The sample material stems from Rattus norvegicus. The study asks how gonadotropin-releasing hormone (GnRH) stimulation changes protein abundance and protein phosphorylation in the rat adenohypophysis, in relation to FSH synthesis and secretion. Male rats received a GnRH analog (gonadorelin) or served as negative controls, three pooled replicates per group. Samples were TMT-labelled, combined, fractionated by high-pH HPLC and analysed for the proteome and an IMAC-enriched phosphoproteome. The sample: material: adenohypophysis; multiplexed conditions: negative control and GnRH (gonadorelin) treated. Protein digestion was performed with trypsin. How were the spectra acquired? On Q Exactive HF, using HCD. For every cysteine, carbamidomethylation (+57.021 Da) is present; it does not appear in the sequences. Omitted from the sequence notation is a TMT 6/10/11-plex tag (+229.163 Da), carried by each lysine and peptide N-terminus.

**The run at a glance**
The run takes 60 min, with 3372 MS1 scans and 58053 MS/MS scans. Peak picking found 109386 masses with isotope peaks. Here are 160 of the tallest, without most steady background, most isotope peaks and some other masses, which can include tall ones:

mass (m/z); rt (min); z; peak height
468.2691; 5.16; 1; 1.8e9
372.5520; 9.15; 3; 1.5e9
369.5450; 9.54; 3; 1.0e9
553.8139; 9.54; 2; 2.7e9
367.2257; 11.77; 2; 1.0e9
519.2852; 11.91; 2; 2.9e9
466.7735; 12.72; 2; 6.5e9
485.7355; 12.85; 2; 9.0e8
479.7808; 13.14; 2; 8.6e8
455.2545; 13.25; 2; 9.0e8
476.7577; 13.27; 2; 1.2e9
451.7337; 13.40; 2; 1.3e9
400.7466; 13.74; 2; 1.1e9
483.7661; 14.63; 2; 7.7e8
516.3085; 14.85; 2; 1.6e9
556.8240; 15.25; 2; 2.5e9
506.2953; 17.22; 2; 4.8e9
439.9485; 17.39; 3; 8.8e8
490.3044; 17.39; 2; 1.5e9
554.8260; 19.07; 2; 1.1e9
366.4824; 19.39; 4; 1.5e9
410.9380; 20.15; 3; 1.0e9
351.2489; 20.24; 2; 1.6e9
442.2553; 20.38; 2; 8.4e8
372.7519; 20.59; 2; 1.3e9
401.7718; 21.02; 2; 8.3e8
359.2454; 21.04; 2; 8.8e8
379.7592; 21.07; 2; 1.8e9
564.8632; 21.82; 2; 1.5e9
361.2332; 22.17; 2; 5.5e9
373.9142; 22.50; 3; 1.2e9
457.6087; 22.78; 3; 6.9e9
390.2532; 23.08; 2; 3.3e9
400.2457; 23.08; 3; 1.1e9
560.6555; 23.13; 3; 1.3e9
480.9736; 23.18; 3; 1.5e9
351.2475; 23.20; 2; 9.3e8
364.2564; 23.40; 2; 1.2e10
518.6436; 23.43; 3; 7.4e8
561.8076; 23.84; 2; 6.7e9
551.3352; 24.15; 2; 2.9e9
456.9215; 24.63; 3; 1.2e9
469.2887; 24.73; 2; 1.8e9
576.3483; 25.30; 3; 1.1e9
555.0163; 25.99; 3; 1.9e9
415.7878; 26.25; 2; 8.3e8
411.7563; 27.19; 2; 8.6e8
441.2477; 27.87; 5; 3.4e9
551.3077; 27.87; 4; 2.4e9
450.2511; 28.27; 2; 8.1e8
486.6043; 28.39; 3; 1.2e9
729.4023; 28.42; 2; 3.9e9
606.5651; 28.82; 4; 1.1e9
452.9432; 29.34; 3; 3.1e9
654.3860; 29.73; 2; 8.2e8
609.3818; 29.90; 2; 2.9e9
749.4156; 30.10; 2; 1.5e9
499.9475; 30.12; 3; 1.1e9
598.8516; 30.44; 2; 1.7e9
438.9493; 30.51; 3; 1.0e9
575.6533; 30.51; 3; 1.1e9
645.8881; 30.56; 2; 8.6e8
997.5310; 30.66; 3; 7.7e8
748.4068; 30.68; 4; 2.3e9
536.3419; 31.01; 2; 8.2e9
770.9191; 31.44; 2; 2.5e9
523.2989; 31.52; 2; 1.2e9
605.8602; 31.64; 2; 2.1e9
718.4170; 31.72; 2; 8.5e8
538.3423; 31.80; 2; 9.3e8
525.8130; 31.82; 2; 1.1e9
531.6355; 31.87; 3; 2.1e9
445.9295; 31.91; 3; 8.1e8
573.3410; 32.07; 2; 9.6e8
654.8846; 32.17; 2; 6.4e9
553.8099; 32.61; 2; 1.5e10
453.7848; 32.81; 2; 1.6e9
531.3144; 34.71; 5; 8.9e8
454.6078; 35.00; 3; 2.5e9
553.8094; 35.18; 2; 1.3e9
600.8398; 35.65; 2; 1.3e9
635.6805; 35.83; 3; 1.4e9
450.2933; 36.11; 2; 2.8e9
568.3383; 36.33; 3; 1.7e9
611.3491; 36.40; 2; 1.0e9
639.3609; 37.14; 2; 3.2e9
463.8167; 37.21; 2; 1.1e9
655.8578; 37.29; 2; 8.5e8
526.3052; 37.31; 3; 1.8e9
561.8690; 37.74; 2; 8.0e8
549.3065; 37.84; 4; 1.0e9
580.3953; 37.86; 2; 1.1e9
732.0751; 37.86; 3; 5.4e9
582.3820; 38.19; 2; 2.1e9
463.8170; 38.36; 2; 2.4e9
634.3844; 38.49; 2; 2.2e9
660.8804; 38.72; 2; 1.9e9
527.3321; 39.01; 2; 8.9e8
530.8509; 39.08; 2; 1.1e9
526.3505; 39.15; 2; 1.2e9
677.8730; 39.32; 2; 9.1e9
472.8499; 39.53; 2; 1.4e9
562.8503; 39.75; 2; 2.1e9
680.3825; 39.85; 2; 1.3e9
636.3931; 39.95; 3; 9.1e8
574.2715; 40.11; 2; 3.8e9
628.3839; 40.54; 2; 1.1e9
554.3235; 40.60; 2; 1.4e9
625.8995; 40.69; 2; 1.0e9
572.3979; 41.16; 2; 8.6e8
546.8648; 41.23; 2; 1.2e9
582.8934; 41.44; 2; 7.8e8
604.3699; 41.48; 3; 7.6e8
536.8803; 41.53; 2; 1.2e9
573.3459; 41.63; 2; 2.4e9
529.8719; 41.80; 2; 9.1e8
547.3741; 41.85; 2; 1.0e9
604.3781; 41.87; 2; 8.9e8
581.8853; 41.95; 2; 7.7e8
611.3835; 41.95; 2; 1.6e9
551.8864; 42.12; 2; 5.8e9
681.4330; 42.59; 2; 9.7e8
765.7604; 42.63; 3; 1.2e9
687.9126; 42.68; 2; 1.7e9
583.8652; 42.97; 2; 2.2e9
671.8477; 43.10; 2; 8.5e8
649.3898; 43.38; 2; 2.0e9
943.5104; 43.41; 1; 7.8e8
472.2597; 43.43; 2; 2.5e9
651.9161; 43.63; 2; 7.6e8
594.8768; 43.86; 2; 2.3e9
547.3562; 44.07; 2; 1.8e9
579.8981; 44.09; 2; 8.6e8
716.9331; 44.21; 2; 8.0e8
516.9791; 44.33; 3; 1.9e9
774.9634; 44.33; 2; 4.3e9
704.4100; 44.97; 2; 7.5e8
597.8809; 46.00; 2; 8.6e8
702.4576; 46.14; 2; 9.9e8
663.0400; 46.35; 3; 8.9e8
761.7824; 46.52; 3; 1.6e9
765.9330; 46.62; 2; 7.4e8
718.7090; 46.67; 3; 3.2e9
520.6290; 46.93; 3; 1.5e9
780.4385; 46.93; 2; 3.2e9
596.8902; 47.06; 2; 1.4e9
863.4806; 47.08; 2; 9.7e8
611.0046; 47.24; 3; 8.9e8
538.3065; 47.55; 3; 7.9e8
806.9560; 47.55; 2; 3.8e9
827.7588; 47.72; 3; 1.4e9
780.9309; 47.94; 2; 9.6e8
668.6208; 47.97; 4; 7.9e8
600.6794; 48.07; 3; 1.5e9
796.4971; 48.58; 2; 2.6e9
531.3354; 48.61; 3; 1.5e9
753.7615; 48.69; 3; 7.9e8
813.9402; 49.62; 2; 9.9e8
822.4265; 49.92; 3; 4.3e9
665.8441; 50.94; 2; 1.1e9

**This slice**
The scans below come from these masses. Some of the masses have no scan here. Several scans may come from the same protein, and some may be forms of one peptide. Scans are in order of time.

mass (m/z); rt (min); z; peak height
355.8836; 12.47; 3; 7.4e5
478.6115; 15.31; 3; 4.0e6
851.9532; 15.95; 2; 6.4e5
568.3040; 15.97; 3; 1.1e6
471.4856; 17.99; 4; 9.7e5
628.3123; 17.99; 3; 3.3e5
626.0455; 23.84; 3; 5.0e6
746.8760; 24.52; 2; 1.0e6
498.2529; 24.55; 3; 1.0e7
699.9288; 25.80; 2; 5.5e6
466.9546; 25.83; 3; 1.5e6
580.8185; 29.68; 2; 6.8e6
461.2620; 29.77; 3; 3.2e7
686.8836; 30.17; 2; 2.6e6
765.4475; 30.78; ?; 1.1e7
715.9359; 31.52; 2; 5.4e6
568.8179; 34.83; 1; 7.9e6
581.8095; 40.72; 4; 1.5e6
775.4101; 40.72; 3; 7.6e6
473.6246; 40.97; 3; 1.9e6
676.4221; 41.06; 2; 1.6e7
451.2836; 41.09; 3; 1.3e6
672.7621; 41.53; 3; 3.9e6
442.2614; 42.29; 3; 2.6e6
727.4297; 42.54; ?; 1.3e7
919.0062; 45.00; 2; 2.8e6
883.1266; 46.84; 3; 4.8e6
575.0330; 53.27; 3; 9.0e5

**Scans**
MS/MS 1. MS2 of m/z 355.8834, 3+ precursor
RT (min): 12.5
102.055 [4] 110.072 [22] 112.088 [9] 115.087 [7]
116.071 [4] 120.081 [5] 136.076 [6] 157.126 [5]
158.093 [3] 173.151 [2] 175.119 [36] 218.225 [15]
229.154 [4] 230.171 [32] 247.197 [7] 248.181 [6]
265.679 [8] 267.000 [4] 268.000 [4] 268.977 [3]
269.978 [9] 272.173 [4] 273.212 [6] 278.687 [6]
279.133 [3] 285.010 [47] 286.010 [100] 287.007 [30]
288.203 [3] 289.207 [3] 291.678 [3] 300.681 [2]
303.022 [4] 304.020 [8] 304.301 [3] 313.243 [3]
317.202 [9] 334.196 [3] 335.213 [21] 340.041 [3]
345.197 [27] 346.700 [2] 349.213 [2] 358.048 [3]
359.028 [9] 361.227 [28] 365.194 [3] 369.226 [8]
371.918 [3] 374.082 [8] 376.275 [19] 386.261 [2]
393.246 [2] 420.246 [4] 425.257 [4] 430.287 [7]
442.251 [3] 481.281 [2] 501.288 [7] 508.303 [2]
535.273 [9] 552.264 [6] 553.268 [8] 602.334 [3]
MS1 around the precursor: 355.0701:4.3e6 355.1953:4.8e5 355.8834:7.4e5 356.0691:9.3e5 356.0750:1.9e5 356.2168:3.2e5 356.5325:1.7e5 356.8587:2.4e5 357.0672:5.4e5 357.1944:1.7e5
Fragment ions: 175.12 (y1), 272.17 (y2), 369.23 (y3), 361.23 (y6^2+), 345.20 (b1), 442.25 (b2), 349.21 (b4^2+), 158.09 (y1-NH3), 508.30 (y4-NH3), 317.20 (a1), 112.09 (imm. R-NH3), 230.17 (whole tag)
Shortlist:
1) DPVRPPR: 0.95
Source protein: Ring finger and SPRY domain containing 1 (Rspry1, A0A0G2K1G4)

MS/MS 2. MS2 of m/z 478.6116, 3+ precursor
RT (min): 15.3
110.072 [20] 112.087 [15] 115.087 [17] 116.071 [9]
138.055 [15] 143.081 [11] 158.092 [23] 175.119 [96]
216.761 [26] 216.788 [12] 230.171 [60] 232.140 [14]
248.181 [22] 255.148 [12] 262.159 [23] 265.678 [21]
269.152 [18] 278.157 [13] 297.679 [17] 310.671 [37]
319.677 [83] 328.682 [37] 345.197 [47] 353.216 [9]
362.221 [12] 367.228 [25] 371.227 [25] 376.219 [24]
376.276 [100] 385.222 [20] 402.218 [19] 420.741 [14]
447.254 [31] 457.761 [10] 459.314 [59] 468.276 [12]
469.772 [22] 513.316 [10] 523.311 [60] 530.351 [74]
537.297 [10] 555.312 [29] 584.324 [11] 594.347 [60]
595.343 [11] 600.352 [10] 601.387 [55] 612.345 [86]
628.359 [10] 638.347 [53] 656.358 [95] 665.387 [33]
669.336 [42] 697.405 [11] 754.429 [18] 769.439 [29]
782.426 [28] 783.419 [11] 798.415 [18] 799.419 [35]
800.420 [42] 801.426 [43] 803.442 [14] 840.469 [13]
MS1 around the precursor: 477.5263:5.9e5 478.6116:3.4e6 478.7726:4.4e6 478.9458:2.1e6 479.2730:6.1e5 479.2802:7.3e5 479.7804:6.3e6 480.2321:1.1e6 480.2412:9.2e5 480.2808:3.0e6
Fragment ions: 376.28 (y1), 523.31 (y2), 262.16 (y2^2+), 594.35 (y3), 297.68 (y3^2+), 665.39 (y4), 367.23 (b1), 468.28 (b2), 555.31 (b3), 278.16 (b3^2+), 656.36 (b4), 328.68 (b4^2+), 769.44 (b5), 385.22 (b5^2+), 840.47 (b6), 420.74 (b6^2+), 459.31 (y2-CH4SO), 530.35 (y3-CH4SO), 265.68 (y3-CH4SO^2+), 601.39 (y4-CH4SO), 537.30 (b3-H2O), 269.15 (b3-H2O^2+), 638.35 (b4-H2O), 319.68 (b4-H2O^2+), 376.22 (b5-H2O^2+), 447.25 (b7-H2O^2+), 628.36 (a4), 115.09 (int AA-CO), 143.08 (int AA), 110.07 (imm. H), 230.17 (whole tag)
Shortlist:
1) HTSTLAAM(+15.99)K: 0.99
Source protein: Cohesin subunit SA (Stag2, A0A0G2K4D9)

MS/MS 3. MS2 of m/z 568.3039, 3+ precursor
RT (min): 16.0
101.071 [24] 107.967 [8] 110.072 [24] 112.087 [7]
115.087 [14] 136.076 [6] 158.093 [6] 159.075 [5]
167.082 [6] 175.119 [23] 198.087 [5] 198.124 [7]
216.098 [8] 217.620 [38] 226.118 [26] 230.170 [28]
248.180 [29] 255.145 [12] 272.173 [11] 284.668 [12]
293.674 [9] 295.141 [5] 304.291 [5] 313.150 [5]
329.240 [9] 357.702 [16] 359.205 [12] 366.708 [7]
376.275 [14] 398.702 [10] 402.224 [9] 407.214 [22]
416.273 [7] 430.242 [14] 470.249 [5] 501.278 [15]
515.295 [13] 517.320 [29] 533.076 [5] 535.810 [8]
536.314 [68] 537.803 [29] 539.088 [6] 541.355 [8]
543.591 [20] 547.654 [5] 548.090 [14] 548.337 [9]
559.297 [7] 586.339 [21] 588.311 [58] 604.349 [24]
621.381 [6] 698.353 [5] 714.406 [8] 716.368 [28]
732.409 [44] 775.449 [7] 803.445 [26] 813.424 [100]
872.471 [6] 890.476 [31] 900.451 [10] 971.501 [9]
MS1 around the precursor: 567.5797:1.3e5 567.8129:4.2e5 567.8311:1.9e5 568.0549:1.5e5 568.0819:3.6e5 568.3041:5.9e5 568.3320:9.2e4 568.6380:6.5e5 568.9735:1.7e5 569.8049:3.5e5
Fragment ions: 175.12 (y1), 272.17 (y2), 359.21 (y3), 430.24 (y4), 501.28 (y5), 588.31 (y6), 716.37 (y7), 813.42 (y8), 407.21 (y8^2+), 900.45 (y9), 971.50 (y10), 329.24 (b1), 416.27 (b2), 517.32 (b3), 604.35 (b4), 732.41 (b5), 803.45 (b6), 890.48 (b7), 158.09 (y1-NH3), 255.15 (y2-NH3), 698.35 (y7-H2O), 398.70 (y8-NH3^2+), 586.34 (b4-H2O), 714.41 (b5-H2O), 872.47 (b7-H2O), 775.45 (a6), 159.08 (int AS), 198.09 (int SQ-H2O), 198.12 (int PQ-CO), 216.10 (int SQ), 226.12 (int PQ), 295.14 (int SPQ-H2O), 313.15 (int SPQ), 101.07 (imm. Q), 112.09 (imm. R-NH3), 230.17 (whole tag)
Shortlist:
1) VSTSQASPQSAASPR: 0.99
Source protein: RB1-inducible coiled-coil protein 1 (Rb1cc1, D3ZHK4)

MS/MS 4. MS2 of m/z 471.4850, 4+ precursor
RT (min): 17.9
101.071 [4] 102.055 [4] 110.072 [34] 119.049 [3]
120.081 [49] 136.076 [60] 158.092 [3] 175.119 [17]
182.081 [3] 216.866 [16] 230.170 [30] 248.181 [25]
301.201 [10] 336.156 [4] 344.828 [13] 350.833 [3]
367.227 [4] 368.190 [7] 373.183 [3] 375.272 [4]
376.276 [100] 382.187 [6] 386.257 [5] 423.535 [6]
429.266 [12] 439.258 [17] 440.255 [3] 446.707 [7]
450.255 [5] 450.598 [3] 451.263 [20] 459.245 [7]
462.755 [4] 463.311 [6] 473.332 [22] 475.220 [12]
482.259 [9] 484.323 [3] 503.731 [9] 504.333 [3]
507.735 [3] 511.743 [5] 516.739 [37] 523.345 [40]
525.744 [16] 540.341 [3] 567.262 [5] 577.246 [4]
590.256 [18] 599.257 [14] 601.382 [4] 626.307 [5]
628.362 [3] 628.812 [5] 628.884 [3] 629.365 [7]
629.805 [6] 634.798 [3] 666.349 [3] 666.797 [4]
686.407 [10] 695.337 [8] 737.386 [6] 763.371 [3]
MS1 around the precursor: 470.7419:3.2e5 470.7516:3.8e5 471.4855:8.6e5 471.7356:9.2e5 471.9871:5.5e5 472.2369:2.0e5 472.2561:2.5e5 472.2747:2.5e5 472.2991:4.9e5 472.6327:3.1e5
Fragment ions: 376.28 (y1), 523.35 (y2), 686.41 (y3), 367.23 (b1), 482.26 (b2), 626.31 (b4), 763.37 (b5), 382.19 (b5^2+), 446.71 (b6^2+), 475.22 (b7^2+), 525.74 (b8^2+), 350.83 (b8^3+), 599.26 (b9^2+), 459.25 (y5-NH3^2+), 373.18 (b5-H2O^2+), 516.74 (b8-H2O^2+), 590.26 (b9-H2O^2+), 102.06 (imm. E), 110.07 (imm. H), 120.08 (imm. F), 136.08 (imm. Y), 230.17 (whole tag)
Shortlist:
1) HDGSHEGTM(+15.99)YFK: 0.99
Source protein: Tubulin-specific chaperone E (Tbce, Q5FVQ9)

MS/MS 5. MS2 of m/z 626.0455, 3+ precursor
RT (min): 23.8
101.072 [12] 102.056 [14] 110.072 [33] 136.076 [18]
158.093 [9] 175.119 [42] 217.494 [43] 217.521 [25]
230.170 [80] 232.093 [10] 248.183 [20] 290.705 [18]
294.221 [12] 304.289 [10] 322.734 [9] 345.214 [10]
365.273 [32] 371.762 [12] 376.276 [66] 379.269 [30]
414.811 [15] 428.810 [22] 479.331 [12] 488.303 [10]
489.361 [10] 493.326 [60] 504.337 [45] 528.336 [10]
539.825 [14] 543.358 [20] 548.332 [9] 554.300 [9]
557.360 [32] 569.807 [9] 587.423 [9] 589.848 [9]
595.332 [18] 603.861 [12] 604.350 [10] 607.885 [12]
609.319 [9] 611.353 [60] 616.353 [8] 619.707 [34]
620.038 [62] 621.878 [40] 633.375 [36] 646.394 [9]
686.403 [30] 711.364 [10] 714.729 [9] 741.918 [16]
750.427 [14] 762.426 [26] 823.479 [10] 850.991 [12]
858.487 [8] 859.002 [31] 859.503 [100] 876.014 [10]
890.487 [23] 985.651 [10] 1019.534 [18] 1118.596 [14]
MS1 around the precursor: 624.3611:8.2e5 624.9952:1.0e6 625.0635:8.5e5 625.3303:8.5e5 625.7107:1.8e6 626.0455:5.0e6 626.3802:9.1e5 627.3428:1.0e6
Fragment ions: 376.28 (y1), 504.34 (y2), 633.38 (y3), 762.43 (y4), 890.49 (y5), 1019.53 (y6), 1118.60 (y7), 587.42 (b1), 294.22 (b1^2+), 322.73 (b2^2+), 379.27 (b3^2+), 428.81 (b4^2+), 985.65 (b5), 493.33 (b5^2+), 557.36 (b6^2+), 621.88 (b7^2+), 686.40 (b8^2+), 750.43 (b9^2+), 616.35 (y3-NH3), 741.92 (b9-NH3^2+), 619.71 (precursor-H2O^3+), 620.04 (precursor-NH3^3+), 101.07 (imm. Q), 102.06 (imm. E), 230.17 (whole tag)
Shortlist:
1) KGIVEQEEQK at M+1: 0.99
Source protein: Similar to human chromosome 9 open reading frame 78 (C3h9orf78, D3ZKZ0)

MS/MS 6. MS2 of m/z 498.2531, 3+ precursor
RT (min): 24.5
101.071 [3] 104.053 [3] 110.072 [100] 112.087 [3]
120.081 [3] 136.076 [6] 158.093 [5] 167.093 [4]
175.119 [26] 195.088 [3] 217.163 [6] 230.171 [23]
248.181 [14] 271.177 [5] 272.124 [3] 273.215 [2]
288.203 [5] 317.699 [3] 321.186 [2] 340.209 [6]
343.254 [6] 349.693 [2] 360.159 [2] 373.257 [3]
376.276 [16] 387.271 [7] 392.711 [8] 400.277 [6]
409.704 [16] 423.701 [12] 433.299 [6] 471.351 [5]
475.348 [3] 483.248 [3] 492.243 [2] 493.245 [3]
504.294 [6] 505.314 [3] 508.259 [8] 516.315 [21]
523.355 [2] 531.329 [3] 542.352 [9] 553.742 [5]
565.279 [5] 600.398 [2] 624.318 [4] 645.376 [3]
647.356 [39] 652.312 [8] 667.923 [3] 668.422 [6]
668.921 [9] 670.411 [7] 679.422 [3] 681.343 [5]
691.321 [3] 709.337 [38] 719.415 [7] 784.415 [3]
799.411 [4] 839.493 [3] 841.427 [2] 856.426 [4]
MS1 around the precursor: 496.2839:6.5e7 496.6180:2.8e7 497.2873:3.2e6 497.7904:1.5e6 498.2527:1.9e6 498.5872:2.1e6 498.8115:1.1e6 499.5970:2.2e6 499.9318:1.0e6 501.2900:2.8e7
Fragment ions: 175.12 (y1), 288.20 (y2), 387.27 (y3), 516.32 (y4), 647.36 (y5), 784.42 (y6), 392.71 (y6^2+), 841.43 (y7), 493.25 (y9^2+), 508.26 (b2), 565.28 (b3), 652.31 (b4), 709.34 (b5), 423.70 (b6^2+), 553.74 (b8^2+), 158.09 (y1-NH3), 271.18 (y2-NH3), 691.32 (b5-H2O), 624.32 (a4), 681.34 (a5), 492.24 (precursor-H2O^3+), 167.09 (int GH-CO), 195.09 (int GH), 360.16 (int MEV), 104.05 (imm. M), 110.07 (imm. H), 112.09 (imm. R-NH3), 136.08 (imm. Y), 230.17 (whole tag)
Shortlist:
1) YDGSGHMEVLR: 0.99
Source protein: Prolow-density lipoprotein receptor-related protein 1 (Lrp1, G3V928)

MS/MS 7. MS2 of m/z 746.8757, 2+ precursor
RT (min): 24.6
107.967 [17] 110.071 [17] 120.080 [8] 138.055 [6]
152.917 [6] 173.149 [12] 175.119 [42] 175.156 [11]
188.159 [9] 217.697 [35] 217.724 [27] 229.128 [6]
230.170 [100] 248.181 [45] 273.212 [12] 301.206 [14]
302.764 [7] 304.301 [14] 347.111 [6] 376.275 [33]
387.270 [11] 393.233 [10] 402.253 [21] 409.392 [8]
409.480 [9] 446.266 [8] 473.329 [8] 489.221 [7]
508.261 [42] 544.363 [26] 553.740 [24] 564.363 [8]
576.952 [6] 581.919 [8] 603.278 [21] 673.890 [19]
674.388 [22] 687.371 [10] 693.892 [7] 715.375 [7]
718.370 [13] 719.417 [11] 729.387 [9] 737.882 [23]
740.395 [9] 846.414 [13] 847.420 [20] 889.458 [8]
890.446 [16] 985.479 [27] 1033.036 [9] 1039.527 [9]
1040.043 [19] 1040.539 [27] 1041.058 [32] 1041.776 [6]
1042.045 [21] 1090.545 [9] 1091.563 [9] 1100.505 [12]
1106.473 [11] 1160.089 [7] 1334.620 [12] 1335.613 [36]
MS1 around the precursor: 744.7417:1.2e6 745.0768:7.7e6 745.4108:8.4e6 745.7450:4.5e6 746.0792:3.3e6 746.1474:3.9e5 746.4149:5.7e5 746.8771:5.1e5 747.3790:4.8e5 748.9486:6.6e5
The same neutral mass as scan 6, in a different charge state and at about the same time. Recurring here: scan 6's b2, b8^2+, y1 and y3.
Fragment ions: 175.12 (y1), 387.27 (y3), 985.48 (y9), 1100.51 (y10), 393.23 (b1), 508.26 (b2), 489.22 (b7^2+), 1106.47 (b8), 553.74 (b8^2+), 603.28 (b9^2+), 110.07 (imm. H), 230.17 (whole tag)
Shortlist:
1) YDGSGHMEVLR: 0.98
Source protein: Prolow-density lipoprotein receptor-related protein 1 (Lrp1, G3V928)

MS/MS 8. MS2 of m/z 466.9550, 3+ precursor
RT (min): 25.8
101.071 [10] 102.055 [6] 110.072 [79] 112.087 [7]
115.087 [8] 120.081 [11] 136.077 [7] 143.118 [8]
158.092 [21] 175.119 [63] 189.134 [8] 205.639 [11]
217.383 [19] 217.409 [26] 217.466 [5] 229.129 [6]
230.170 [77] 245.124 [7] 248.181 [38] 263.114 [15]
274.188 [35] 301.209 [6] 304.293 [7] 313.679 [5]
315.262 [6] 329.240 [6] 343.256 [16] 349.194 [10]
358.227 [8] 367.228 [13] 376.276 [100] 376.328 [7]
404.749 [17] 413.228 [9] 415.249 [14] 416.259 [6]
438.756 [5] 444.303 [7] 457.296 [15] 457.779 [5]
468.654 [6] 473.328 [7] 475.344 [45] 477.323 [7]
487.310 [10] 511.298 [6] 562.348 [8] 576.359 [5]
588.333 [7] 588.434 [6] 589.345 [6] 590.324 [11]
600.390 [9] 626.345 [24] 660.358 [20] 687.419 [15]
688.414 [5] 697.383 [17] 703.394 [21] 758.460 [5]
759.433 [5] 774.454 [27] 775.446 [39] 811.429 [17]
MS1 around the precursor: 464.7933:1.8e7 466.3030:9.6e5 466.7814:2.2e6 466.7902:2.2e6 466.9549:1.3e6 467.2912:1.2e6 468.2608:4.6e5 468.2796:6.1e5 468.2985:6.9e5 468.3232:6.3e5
Fragment ions: 376.28 (y1), 475.34 (y2), 588.43 (y3), 358.23 (b1), 415.25 (b2), 626.35 (b4), 697.38 (b5), 811.43 (b6), 101.07 (imm. Q), 230.17 (whole tag)
Shortlist:
1) QGPNANLVK: 0.99
Source protein: Cohesin subunit SA (Stag2, A0A0G2K4D9)

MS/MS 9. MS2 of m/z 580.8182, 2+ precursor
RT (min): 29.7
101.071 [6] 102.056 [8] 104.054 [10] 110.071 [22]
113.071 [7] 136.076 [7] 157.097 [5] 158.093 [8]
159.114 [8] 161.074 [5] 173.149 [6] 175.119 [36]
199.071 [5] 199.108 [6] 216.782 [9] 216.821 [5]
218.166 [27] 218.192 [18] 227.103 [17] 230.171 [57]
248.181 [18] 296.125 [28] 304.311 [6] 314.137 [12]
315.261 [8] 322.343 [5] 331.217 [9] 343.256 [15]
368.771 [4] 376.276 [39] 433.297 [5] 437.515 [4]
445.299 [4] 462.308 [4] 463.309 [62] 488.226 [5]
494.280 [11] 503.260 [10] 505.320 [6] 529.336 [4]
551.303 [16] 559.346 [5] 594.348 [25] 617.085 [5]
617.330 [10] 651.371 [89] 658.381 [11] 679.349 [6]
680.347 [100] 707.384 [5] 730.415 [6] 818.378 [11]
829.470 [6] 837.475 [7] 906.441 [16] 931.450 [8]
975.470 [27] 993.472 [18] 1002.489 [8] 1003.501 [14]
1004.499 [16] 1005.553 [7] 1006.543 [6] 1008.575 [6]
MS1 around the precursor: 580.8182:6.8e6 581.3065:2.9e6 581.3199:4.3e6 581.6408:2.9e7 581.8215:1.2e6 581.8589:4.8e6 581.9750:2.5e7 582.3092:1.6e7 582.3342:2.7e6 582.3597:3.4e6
Fragment ions: 175.12 (y1), 503.26 (y4), 818.38 (y6), 343.26 (b1), 529.34 (b2), 658.38 (b3), 158.09 (y1-NH3), 315.26 (a1), 101.07 (imm. Q), 102.06 (imm. E), 230.17 (whole tag)
Shortlist:
1) LWEAQER: 0.75
Source protein: non-specific serine/threonine protein kinase (Cdc42bpg, D3Z837), if the peptide is right

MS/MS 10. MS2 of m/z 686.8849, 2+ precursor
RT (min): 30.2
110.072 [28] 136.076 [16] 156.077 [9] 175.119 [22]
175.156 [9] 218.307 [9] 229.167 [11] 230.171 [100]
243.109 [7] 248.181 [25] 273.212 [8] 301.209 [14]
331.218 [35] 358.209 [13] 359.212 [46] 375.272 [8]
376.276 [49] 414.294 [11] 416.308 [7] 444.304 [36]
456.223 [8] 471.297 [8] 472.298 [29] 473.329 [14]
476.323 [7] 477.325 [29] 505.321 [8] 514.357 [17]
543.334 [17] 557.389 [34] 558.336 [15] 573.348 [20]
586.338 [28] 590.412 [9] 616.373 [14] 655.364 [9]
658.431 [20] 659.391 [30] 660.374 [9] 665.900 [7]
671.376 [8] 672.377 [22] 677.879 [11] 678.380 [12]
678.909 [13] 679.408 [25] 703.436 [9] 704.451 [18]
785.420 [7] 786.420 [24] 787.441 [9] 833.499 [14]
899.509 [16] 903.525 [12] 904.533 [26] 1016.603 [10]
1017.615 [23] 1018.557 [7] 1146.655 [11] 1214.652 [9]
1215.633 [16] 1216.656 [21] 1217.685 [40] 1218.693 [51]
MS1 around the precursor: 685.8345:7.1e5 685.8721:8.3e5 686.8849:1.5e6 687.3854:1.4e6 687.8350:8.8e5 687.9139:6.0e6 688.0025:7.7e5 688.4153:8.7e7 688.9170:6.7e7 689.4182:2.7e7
Fragment ions: 175.12 (y1), 586.34 (y5), 301.21 (b1), 414.29 (b2), 787.44 (b5), 456.22 (y4-NH3), 273.21 (a1), 677.88 (precursor-H2O^2+), 678.38 (precursor-NH3^2+), 230.17 (whole tag)
Shortlist:
1) ALVNCLPSNR: 0.90
Source protein: Leucine rich repeat containing 45 (Lrrc45, A0A0G2K878)

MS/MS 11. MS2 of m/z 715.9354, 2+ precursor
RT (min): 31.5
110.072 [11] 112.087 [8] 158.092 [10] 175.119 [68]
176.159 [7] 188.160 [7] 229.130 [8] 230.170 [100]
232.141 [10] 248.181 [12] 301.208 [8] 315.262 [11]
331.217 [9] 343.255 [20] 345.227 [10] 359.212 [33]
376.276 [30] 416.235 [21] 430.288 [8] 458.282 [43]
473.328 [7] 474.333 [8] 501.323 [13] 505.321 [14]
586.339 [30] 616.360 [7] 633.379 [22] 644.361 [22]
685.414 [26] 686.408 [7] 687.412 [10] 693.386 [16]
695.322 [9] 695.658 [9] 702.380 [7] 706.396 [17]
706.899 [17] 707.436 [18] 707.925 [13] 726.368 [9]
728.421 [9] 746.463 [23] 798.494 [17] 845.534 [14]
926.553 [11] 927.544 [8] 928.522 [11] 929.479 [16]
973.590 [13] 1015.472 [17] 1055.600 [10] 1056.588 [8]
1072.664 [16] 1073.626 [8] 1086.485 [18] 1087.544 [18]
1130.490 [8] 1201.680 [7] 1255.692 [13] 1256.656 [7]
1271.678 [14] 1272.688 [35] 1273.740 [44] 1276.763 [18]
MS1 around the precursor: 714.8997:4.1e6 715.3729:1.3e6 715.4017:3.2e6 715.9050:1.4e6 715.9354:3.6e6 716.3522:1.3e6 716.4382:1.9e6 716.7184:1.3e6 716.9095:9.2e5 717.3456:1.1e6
Fragment ions: 376.28 (y1), 505.32 (y2), 633.38 (y3), 746.46 (y4), 845.53 (y5), 973.59 (y6), 1072.66 (y7), 359.21 (b1), 458.28 (b2), 586.34 (b3), 685.41 (b4), 798.49 (b5), 926.55 (b6), 1055.60 (b7), 616.36 (y3-NH3), 331.22 (a1), 430.29 (a2), 230.17 (whole tag)
Shortlist:
1) EVQVLQEK: 0.99
Source protein: non-specific serine/threonine protein kinase (Cdc42bpg, D3Z837)
Likely co-fragmented peptide: ADFYCAEVAR (2+, m/z 715.85): 175.12 (y1), 345.23 (y3), 416.24 (b2), 726.37 (b4), 1015.47 (y8), 1086.49 (b7), 1130.49 (y9)

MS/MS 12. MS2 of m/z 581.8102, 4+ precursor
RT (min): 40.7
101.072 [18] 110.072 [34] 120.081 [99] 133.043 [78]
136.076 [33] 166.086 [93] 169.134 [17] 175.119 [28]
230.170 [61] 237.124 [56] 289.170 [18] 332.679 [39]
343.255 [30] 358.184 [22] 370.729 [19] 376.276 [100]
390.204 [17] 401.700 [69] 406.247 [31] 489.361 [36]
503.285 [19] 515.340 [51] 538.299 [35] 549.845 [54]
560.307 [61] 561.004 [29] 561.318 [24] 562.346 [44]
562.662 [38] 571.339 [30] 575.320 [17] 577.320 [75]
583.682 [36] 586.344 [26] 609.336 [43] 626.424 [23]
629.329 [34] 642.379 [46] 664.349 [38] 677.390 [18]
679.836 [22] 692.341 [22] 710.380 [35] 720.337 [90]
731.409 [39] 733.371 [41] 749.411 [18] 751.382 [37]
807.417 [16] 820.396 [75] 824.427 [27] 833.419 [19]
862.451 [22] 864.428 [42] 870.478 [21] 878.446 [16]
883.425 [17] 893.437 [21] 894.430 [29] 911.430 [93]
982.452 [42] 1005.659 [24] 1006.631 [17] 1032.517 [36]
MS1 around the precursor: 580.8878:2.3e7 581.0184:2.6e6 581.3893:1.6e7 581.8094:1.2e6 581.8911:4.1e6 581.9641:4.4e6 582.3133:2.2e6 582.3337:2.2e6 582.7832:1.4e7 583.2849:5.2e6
Fragment ions: 376.28 (y1), 870.48 (y5), 679.84 (y9^2+), 571.34 (b3), 642.38 (b4), 833.42 (y12-NH3^2+), 101.07 (imm. Q), 110.07 (imm. H), 120.08 (imm. F), 230.17 (whole tag)
Shortlist:
1) NLNAPVQPFEDPEHMK: 0.90
Source protein: Prolow-density lipoprotein receptor-related protein 1 (Lrp1, G3V928)

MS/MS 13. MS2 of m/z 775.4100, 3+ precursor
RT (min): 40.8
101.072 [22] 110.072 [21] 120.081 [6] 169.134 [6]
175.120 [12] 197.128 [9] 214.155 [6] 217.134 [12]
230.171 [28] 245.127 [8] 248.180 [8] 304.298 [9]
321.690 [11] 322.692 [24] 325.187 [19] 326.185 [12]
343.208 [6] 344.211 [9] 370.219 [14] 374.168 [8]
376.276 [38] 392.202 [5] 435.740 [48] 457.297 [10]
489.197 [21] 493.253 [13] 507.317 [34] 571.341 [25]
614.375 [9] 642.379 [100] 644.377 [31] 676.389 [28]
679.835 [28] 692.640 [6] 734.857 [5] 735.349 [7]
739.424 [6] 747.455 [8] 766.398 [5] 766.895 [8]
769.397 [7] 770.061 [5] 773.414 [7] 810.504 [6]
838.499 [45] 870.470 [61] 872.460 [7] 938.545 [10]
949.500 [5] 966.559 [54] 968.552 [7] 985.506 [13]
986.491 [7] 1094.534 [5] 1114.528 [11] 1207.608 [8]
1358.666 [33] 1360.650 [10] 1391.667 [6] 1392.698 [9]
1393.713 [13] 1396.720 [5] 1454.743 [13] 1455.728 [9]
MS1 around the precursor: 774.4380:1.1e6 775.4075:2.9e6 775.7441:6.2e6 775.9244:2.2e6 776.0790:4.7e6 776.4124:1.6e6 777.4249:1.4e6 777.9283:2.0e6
Same neutral mass as scan 12, at another charge and at about the same time. The peaks in common include that scan's b3, b4, y1, y5 and y9^2+.
Fragment ions: 376.28 (y1), 507.32 (y2), 644.38 (y3), 322.69 (y3^2+), 773.41 (y4), 870.47 (y5), 435.74 (y5^2+), 985.51 (y6), 493.25 (y6^2+), 1358.67 (y9), 679.84 (y9^2+), 344.21 (b1), 457.30 (b2), 571.34 (b3), 642.38 (b4), 739.42 (b5), 838.50 (b6), 966.56 (b7), 1454.74 (b11), 734.86 (y10-H2O^2+), 735.35 (y10-NH3^2+), 810.50 (a6), 769.40 (precursor-H2O^3+), 169.13 (int PV-CO), 197.13 (int PV), 217.13 (int PF-CO), 245.13 (int PF), 325.19 (int PVQ), 489.20 (int PFED), 101.07 (imm. Q), 110.07 (imm. H), 120.08 (imm. F), 230.17 (whole tag)
Shortlist:
1) NLNAPVQPFEDPEHMK: 0.99
Source protein: Prolow-density lipoprotein receptor-related protein 1 (Lrp1, G3V928)

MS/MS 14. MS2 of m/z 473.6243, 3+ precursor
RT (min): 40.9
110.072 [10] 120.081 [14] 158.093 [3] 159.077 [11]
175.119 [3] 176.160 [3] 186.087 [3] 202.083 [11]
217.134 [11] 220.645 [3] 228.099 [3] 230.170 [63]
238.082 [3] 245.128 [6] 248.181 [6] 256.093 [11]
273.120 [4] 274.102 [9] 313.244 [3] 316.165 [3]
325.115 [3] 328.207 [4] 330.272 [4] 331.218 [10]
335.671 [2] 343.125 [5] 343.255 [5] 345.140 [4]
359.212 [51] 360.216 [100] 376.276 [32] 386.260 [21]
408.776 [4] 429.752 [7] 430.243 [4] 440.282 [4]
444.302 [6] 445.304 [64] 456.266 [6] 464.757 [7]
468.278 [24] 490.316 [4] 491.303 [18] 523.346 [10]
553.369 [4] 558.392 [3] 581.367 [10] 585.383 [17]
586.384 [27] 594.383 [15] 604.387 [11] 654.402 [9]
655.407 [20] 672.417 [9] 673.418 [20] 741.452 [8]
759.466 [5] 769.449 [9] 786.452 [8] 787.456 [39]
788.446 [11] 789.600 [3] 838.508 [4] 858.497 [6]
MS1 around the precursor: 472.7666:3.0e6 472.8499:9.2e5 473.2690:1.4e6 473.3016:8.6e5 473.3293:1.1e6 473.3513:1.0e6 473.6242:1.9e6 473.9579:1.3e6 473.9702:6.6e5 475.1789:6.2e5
Fragment ions: 376.28 (y1), 523.35 (y2), 594.38 (y3), 741.45 (y4), 838.51 (y5), 331.22 (b1), 468.28 (b2), 581.37 (b3), 440.28 (a2), 553.37 (a3), 110.07 (imm. H), 120.08 (imm. F), 230.17 (whole tag)
Shortlist:
1) THIPFAFK: 0.99
Source protein: Apolipoprotein B-100 (Apob, Q7TMA5)

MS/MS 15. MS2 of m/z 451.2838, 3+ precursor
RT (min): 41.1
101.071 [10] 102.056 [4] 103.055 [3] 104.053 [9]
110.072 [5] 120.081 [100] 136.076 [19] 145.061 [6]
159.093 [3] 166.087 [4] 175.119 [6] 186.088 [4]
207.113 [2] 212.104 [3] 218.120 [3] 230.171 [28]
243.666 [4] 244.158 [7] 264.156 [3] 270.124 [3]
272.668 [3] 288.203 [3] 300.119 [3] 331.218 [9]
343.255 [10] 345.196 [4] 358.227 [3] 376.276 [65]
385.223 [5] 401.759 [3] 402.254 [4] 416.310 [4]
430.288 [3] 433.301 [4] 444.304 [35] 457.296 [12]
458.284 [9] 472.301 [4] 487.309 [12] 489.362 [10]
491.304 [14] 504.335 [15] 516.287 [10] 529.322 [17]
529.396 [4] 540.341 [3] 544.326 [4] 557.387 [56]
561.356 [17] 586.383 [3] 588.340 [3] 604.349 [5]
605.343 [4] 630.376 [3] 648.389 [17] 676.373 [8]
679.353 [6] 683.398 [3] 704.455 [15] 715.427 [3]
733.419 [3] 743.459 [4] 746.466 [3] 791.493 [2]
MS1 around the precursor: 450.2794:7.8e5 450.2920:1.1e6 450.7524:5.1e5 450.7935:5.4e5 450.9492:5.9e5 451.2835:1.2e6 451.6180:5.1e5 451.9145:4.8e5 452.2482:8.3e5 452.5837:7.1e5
Fragment ions: 376.28 (y1), 504.34 (y2), 561.36 (y3), 648.39 (y4), 331.22 (b1), 444.30 (b2), 557.39 (b3), 704.46 (b4), 791.49 (b5), 487.31 (y2-NH3), 244.16 (y2-NH3^2+), 544.33 (y3-NH3), 272.67 (y3-NH3^2+), 630.38 (y4-H2O), 416.31 (a2), 529.40 (a3), 145.06 (int SG), 186.09 (int GQ), 101.07 (imm. Q), 120.08 (imm. F), 230.17 (whole tag)
Shortlist:
1) TLLFSGQK: 0.99
Source protein: Prolow-density lipoprotein receptor-related protein 1 (Lrp1, G3V928)

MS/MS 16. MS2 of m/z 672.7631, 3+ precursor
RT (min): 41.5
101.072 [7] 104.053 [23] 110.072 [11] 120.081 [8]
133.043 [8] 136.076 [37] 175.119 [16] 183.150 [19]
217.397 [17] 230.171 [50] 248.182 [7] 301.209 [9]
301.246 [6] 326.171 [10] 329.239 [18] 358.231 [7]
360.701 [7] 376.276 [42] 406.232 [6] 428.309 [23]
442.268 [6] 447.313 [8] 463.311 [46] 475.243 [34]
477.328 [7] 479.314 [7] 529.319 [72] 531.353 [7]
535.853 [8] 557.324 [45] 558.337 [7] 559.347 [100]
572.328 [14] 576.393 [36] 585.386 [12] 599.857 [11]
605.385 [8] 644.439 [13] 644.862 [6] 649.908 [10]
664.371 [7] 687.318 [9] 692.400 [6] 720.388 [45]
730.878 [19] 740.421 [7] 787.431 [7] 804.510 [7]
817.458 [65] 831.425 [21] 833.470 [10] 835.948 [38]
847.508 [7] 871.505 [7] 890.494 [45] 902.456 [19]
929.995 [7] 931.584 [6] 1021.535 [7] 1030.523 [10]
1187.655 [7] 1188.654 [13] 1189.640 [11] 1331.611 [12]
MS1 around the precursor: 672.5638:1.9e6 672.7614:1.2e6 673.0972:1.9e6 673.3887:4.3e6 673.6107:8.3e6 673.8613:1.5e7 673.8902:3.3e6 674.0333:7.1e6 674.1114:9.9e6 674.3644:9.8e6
Fragment ions: 376.28 (y1), 477.33 (y2), 605.39 (y3), 847.51 (y5), 479.31 (b4^2+), 535.85 (b5^2+), 585.39 (b6^2+), 649.91 (b7^2+), 101.07 (imm. Q), 230.17 (whole tag)
Shortlist:
1) LKEQIVELQTK: 0.90
Source protein: RB1-inducible coiled-coil protein 1 (Rb1cc1, D3ZHK4)

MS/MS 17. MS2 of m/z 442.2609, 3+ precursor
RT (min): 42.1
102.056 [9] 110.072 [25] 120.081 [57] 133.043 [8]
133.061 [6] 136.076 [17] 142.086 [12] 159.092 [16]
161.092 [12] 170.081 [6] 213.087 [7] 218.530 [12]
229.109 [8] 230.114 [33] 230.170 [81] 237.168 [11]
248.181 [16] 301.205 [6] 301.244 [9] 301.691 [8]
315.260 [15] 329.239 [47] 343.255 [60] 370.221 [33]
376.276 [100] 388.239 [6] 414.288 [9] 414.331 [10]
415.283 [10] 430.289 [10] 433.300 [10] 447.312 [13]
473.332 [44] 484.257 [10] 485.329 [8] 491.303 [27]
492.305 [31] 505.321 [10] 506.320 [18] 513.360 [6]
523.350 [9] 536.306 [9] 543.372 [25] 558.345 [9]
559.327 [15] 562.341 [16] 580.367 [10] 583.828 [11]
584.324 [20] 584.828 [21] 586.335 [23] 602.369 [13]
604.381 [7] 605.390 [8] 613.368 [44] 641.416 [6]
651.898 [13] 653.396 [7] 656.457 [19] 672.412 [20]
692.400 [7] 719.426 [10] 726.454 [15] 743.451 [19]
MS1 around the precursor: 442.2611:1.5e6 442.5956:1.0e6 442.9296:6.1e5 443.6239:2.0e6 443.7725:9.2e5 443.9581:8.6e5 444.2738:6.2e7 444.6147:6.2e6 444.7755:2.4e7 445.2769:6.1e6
Fragment ions: 376.28 (y1), 447.31 (y2), 562.34 (y3), 343.26 (b1), 506.32 (b2), 692.40 (b3), 430.29 (y2-NH3), 315.26 (a1), 136.08 (imm. Y), 159.09 (imm. W), 230.17 (whole tag)
Shortlist:
1) LYWADAK: 0.98
Source protein: Prolow-density lipoprotein receptor-related protein 1 (Lrp1, G3V928)

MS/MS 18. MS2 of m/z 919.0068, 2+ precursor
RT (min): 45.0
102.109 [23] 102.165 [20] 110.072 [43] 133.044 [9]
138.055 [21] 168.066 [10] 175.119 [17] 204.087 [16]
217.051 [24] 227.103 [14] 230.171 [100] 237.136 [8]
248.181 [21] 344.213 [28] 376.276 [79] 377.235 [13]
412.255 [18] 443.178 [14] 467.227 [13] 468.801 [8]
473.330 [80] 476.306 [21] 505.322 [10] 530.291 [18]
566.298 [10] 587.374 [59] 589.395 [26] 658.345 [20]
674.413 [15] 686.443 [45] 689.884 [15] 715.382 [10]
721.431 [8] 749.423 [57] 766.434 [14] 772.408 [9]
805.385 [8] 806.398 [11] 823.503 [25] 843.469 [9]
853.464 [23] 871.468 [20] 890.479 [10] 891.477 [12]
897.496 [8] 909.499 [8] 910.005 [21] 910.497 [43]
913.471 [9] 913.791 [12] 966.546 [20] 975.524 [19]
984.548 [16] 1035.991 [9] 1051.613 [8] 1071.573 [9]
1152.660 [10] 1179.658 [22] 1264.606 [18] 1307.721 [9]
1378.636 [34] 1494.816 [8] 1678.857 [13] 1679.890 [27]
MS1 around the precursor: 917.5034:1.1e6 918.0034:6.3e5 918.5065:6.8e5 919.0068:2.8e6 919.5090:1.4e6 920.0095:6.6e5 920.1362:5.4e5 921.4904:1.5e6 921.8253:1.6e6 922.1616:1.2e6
Fragment ions: 376.28 (y1), 505.32 (y2), 766.43 (y5), 853.46 (y6), 966.55 (y7), 1179.66 (y10), 1307.72 (y11), 344.21 (b1), 530.29 (b2), 658.35 (b3), 715.38 (b4), 772.41 (b5), 871.47 (b6), 984.55 (b7), 1071.57 (b8), 843.47 (a6), 910.01 (precursor-H2O^2+), 910.50 (precursor-NH3^2+), 230.17 (whole tag)
Shortlist:
1) NWQGGVLSGGFEK: 0.99
Source protein: Pyruvate dehydrogenase phosphatase regulatory subunit, mitochondrial (Pdpr, A0A8I5ZQQ3)
Likely co-fragmented peptide: FVLCPECENPETDLHVNPK (3+, m/z 919.47): 473.33 (y2), 476.31 (b2), 587.37 (y3), 589.40 (b3), 686.44 (y4), 749.42 (b4), 823.50 (y5), 975.52 (b6), 1051.61 (y7), 1152.66 (y8), 1378.64 (b9)

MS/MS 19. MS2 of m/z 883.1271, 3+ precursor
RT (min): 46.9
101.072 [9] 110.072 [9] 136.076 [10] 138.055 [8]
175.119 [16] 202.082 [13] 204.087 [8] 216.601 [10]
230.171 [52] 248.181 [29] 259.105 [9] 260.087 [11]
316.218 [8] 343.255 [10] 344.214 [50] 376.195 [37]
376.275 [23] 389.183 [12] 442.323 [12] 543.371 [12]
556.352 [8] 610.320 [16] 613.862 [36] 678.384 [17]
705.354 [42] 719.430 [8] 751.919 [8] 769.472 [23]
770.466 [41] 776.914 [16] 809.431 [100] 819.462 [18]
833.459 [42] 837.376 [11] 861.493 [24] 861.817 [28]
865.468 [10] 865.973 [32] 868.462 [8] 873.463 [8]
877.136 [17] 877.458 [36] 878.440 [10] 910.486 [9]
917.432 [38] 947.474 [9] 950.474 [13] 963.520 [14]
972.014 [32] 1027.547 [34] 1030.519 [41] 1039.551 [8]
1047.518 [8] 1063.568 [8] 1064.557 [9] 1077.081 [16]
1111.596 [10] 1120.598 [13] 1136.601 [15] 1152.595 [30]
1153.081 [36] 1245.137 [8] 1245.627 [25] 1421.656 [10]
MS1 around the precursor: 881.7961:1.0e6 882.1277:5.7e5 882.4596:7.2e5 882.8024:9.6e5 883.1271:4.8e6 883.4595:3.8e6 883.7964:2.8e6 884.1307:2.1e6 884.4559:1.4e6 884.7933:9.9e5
Fragment ions: 175.12 (y1), 376.20 (y3), 705.35 (y6), 917.43 (y8), 1030.52 (y9), 1421.66 (y12), 947.47 (y14^2+), 1047.52 (y16^2+), 344.21 (b1), 556.35 (b6^2+), 613.86 (b7^2+), 678.38 (b8^2+), 751.92 (b9^2+), 809.43 (b10^2+), 865.97 (b11^2+), 972.01 (b13^2+), 1136.60 (b16^2+), 316.22 (a1), 877.46 (precursor-NH3^3+), 202.08 (int NS), 230.17 (whole tag)
Shortlist:
1) NPLAEKDEFDIPDLTDNSR: 0.99
Source protein: non-specific serine/threonine protein kinase (Cdc42bpg, D3Z837)

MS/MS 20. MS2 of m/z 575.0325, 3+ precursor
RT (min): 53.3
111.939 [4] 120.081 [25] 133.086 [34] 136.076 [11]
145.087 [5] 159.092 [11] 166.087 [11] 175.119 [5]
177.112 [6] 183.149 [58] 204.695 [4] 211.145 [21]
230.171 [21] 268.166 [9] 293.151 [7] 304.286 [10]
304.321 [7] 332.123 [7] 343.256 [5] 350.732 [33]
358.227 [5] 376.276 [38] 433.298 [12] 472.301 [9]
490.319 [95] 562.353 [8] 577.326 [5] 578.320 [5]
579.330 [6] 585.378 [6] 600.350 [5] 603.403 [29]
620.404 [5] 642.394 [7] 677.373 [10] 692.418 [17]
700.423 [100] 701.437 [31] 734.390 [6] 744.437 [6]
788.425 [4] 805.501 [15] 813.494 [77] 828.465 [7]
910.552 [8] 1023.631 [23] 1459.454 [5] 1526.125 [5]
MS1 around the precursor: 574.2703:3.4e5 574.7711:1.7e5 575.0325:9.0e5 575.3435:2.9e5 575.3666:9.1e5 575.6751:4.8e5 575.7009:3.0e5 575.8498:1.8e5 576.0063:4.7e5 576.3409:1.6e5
Fragment ions: 376.28 (y1), 433.30 (y2), 490.32 (y3), 603.40 (y4), 350.73 (y5^2+), 343.26 (b1), 472.30 (b2), 585.38 (b3), 813.49 (b5), 910.55 (b6), 1023.63 (b7), 268.17 (int PLG), 230.17 (whole tag)
Shortlist:
1) IEIDIPLPLGGK: 0.99
Source protein: Apolipoprotein B-100 (Apob, Q7TMA5)

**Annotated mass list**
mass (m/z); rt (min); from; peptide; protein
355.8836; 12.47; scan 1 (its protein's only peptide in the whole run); DPVRPPR; Rspry1 (rests on one peptide)
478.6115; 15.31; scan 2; HTSTLAAM(+15.99)K; Stag2
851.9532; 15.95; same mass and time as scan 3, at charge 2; VSTSQASPQSAASPR; Rb1cc1
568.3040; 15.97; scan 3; VSTSQASPQSAASPR; Rb1cc1
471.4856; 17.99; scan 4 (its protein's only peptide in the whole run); HDGSHEGTM(+15.99)YFK; Tbce (rests on one peptide)
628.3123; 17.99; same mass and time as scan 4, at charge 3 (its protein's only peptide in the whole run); HDGSHEGTM(+15.99)YFK; Tbce (rests on one peptide)
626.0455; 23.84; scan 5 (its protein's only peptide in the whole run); KGIVEQEEQK at M+1; C3h9orf78 (rests on one peptide)
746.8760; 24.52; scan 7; YDGSGHMEVLR; Lrp1
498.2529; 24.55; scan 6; YDGSGHMEVLR; Lrp1
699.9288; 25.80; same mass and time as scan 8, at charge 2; QGPNANLVK; Stag2
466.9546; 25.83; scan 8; QGPNANLVK; Stag2
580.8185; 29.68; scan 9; LWEAQER (uncertain); Cdc42bpg, if the peptide is right
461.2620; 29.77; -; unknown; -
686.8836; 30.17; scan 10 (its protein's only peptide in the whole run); ALVNCLPSNR; Lrrc45 (rests on one peptide)
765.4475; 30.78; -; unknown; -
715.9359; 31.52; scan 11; EVQVLQEK; Cdc42bpg
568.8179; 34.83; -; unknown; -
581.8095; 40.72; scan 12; NLNAPVQPFEDPEHMK; Lrp1
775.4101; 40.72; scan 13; NLNAPVQPFEDPEHMK; Lrp1
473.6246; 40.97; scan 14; THIPFAFK; Apob
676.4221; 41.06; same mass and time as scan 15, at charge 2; TLLFSGQK; Lrp1
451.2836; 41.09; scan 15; TLLFSGQK; Lrp1
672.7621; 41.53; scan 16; LKEQIVELQTK; Rb1cc1
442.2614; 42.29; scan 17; LYWADAK; Lrp1
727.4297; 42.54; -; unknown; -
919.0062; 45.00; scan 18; NWQGGVLSGGFEK; Pdpr
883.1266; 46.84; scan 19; NPLAEKDEFDIPDLTDNSR; Cdc42bpg
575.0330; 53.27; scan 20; IEIDIPLPLGGK; Apob

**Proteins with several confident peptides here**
- Scans 2 and 8: 2 peptides of Cohesin subunit SA (Stag2, A0A0G2K4D9). These scans cover residues 217-225 and 454-462 of its 1268 residues.
- Scans 3 and 16: 2 peptides of RB1-inducible coiled-coil protein 1 (Rb1cc1, D3ZHK4). These scans cover residues 640-654 and 1168-1178 of its 1588 residues.
- Scans 6, 7, 12, 13, 15 and 17: 4 peptides of Prolow-density lipoprotein receptor-related protein 1 (Lrp1, G3V928). These scans cover residues 1464-1474, 1736-1743, 2220-2235 and 4060-4066 of its 4545 residues.
- Scans 11 and 19: 2 peptides of non-specific serine/threonine protein kinase (Cdc42bpg, D3Z837). These scans cover residues 458-465 and 1386-1404 of its 1557 residues. Scan 9 may belong here too.
- Scans 14 and 20: 2 peptides of Apolipoprotein B-100 (Apob, Q7TMA5). These scans cover residues 1262-1273 and 4247-4254 of its 4743 residues.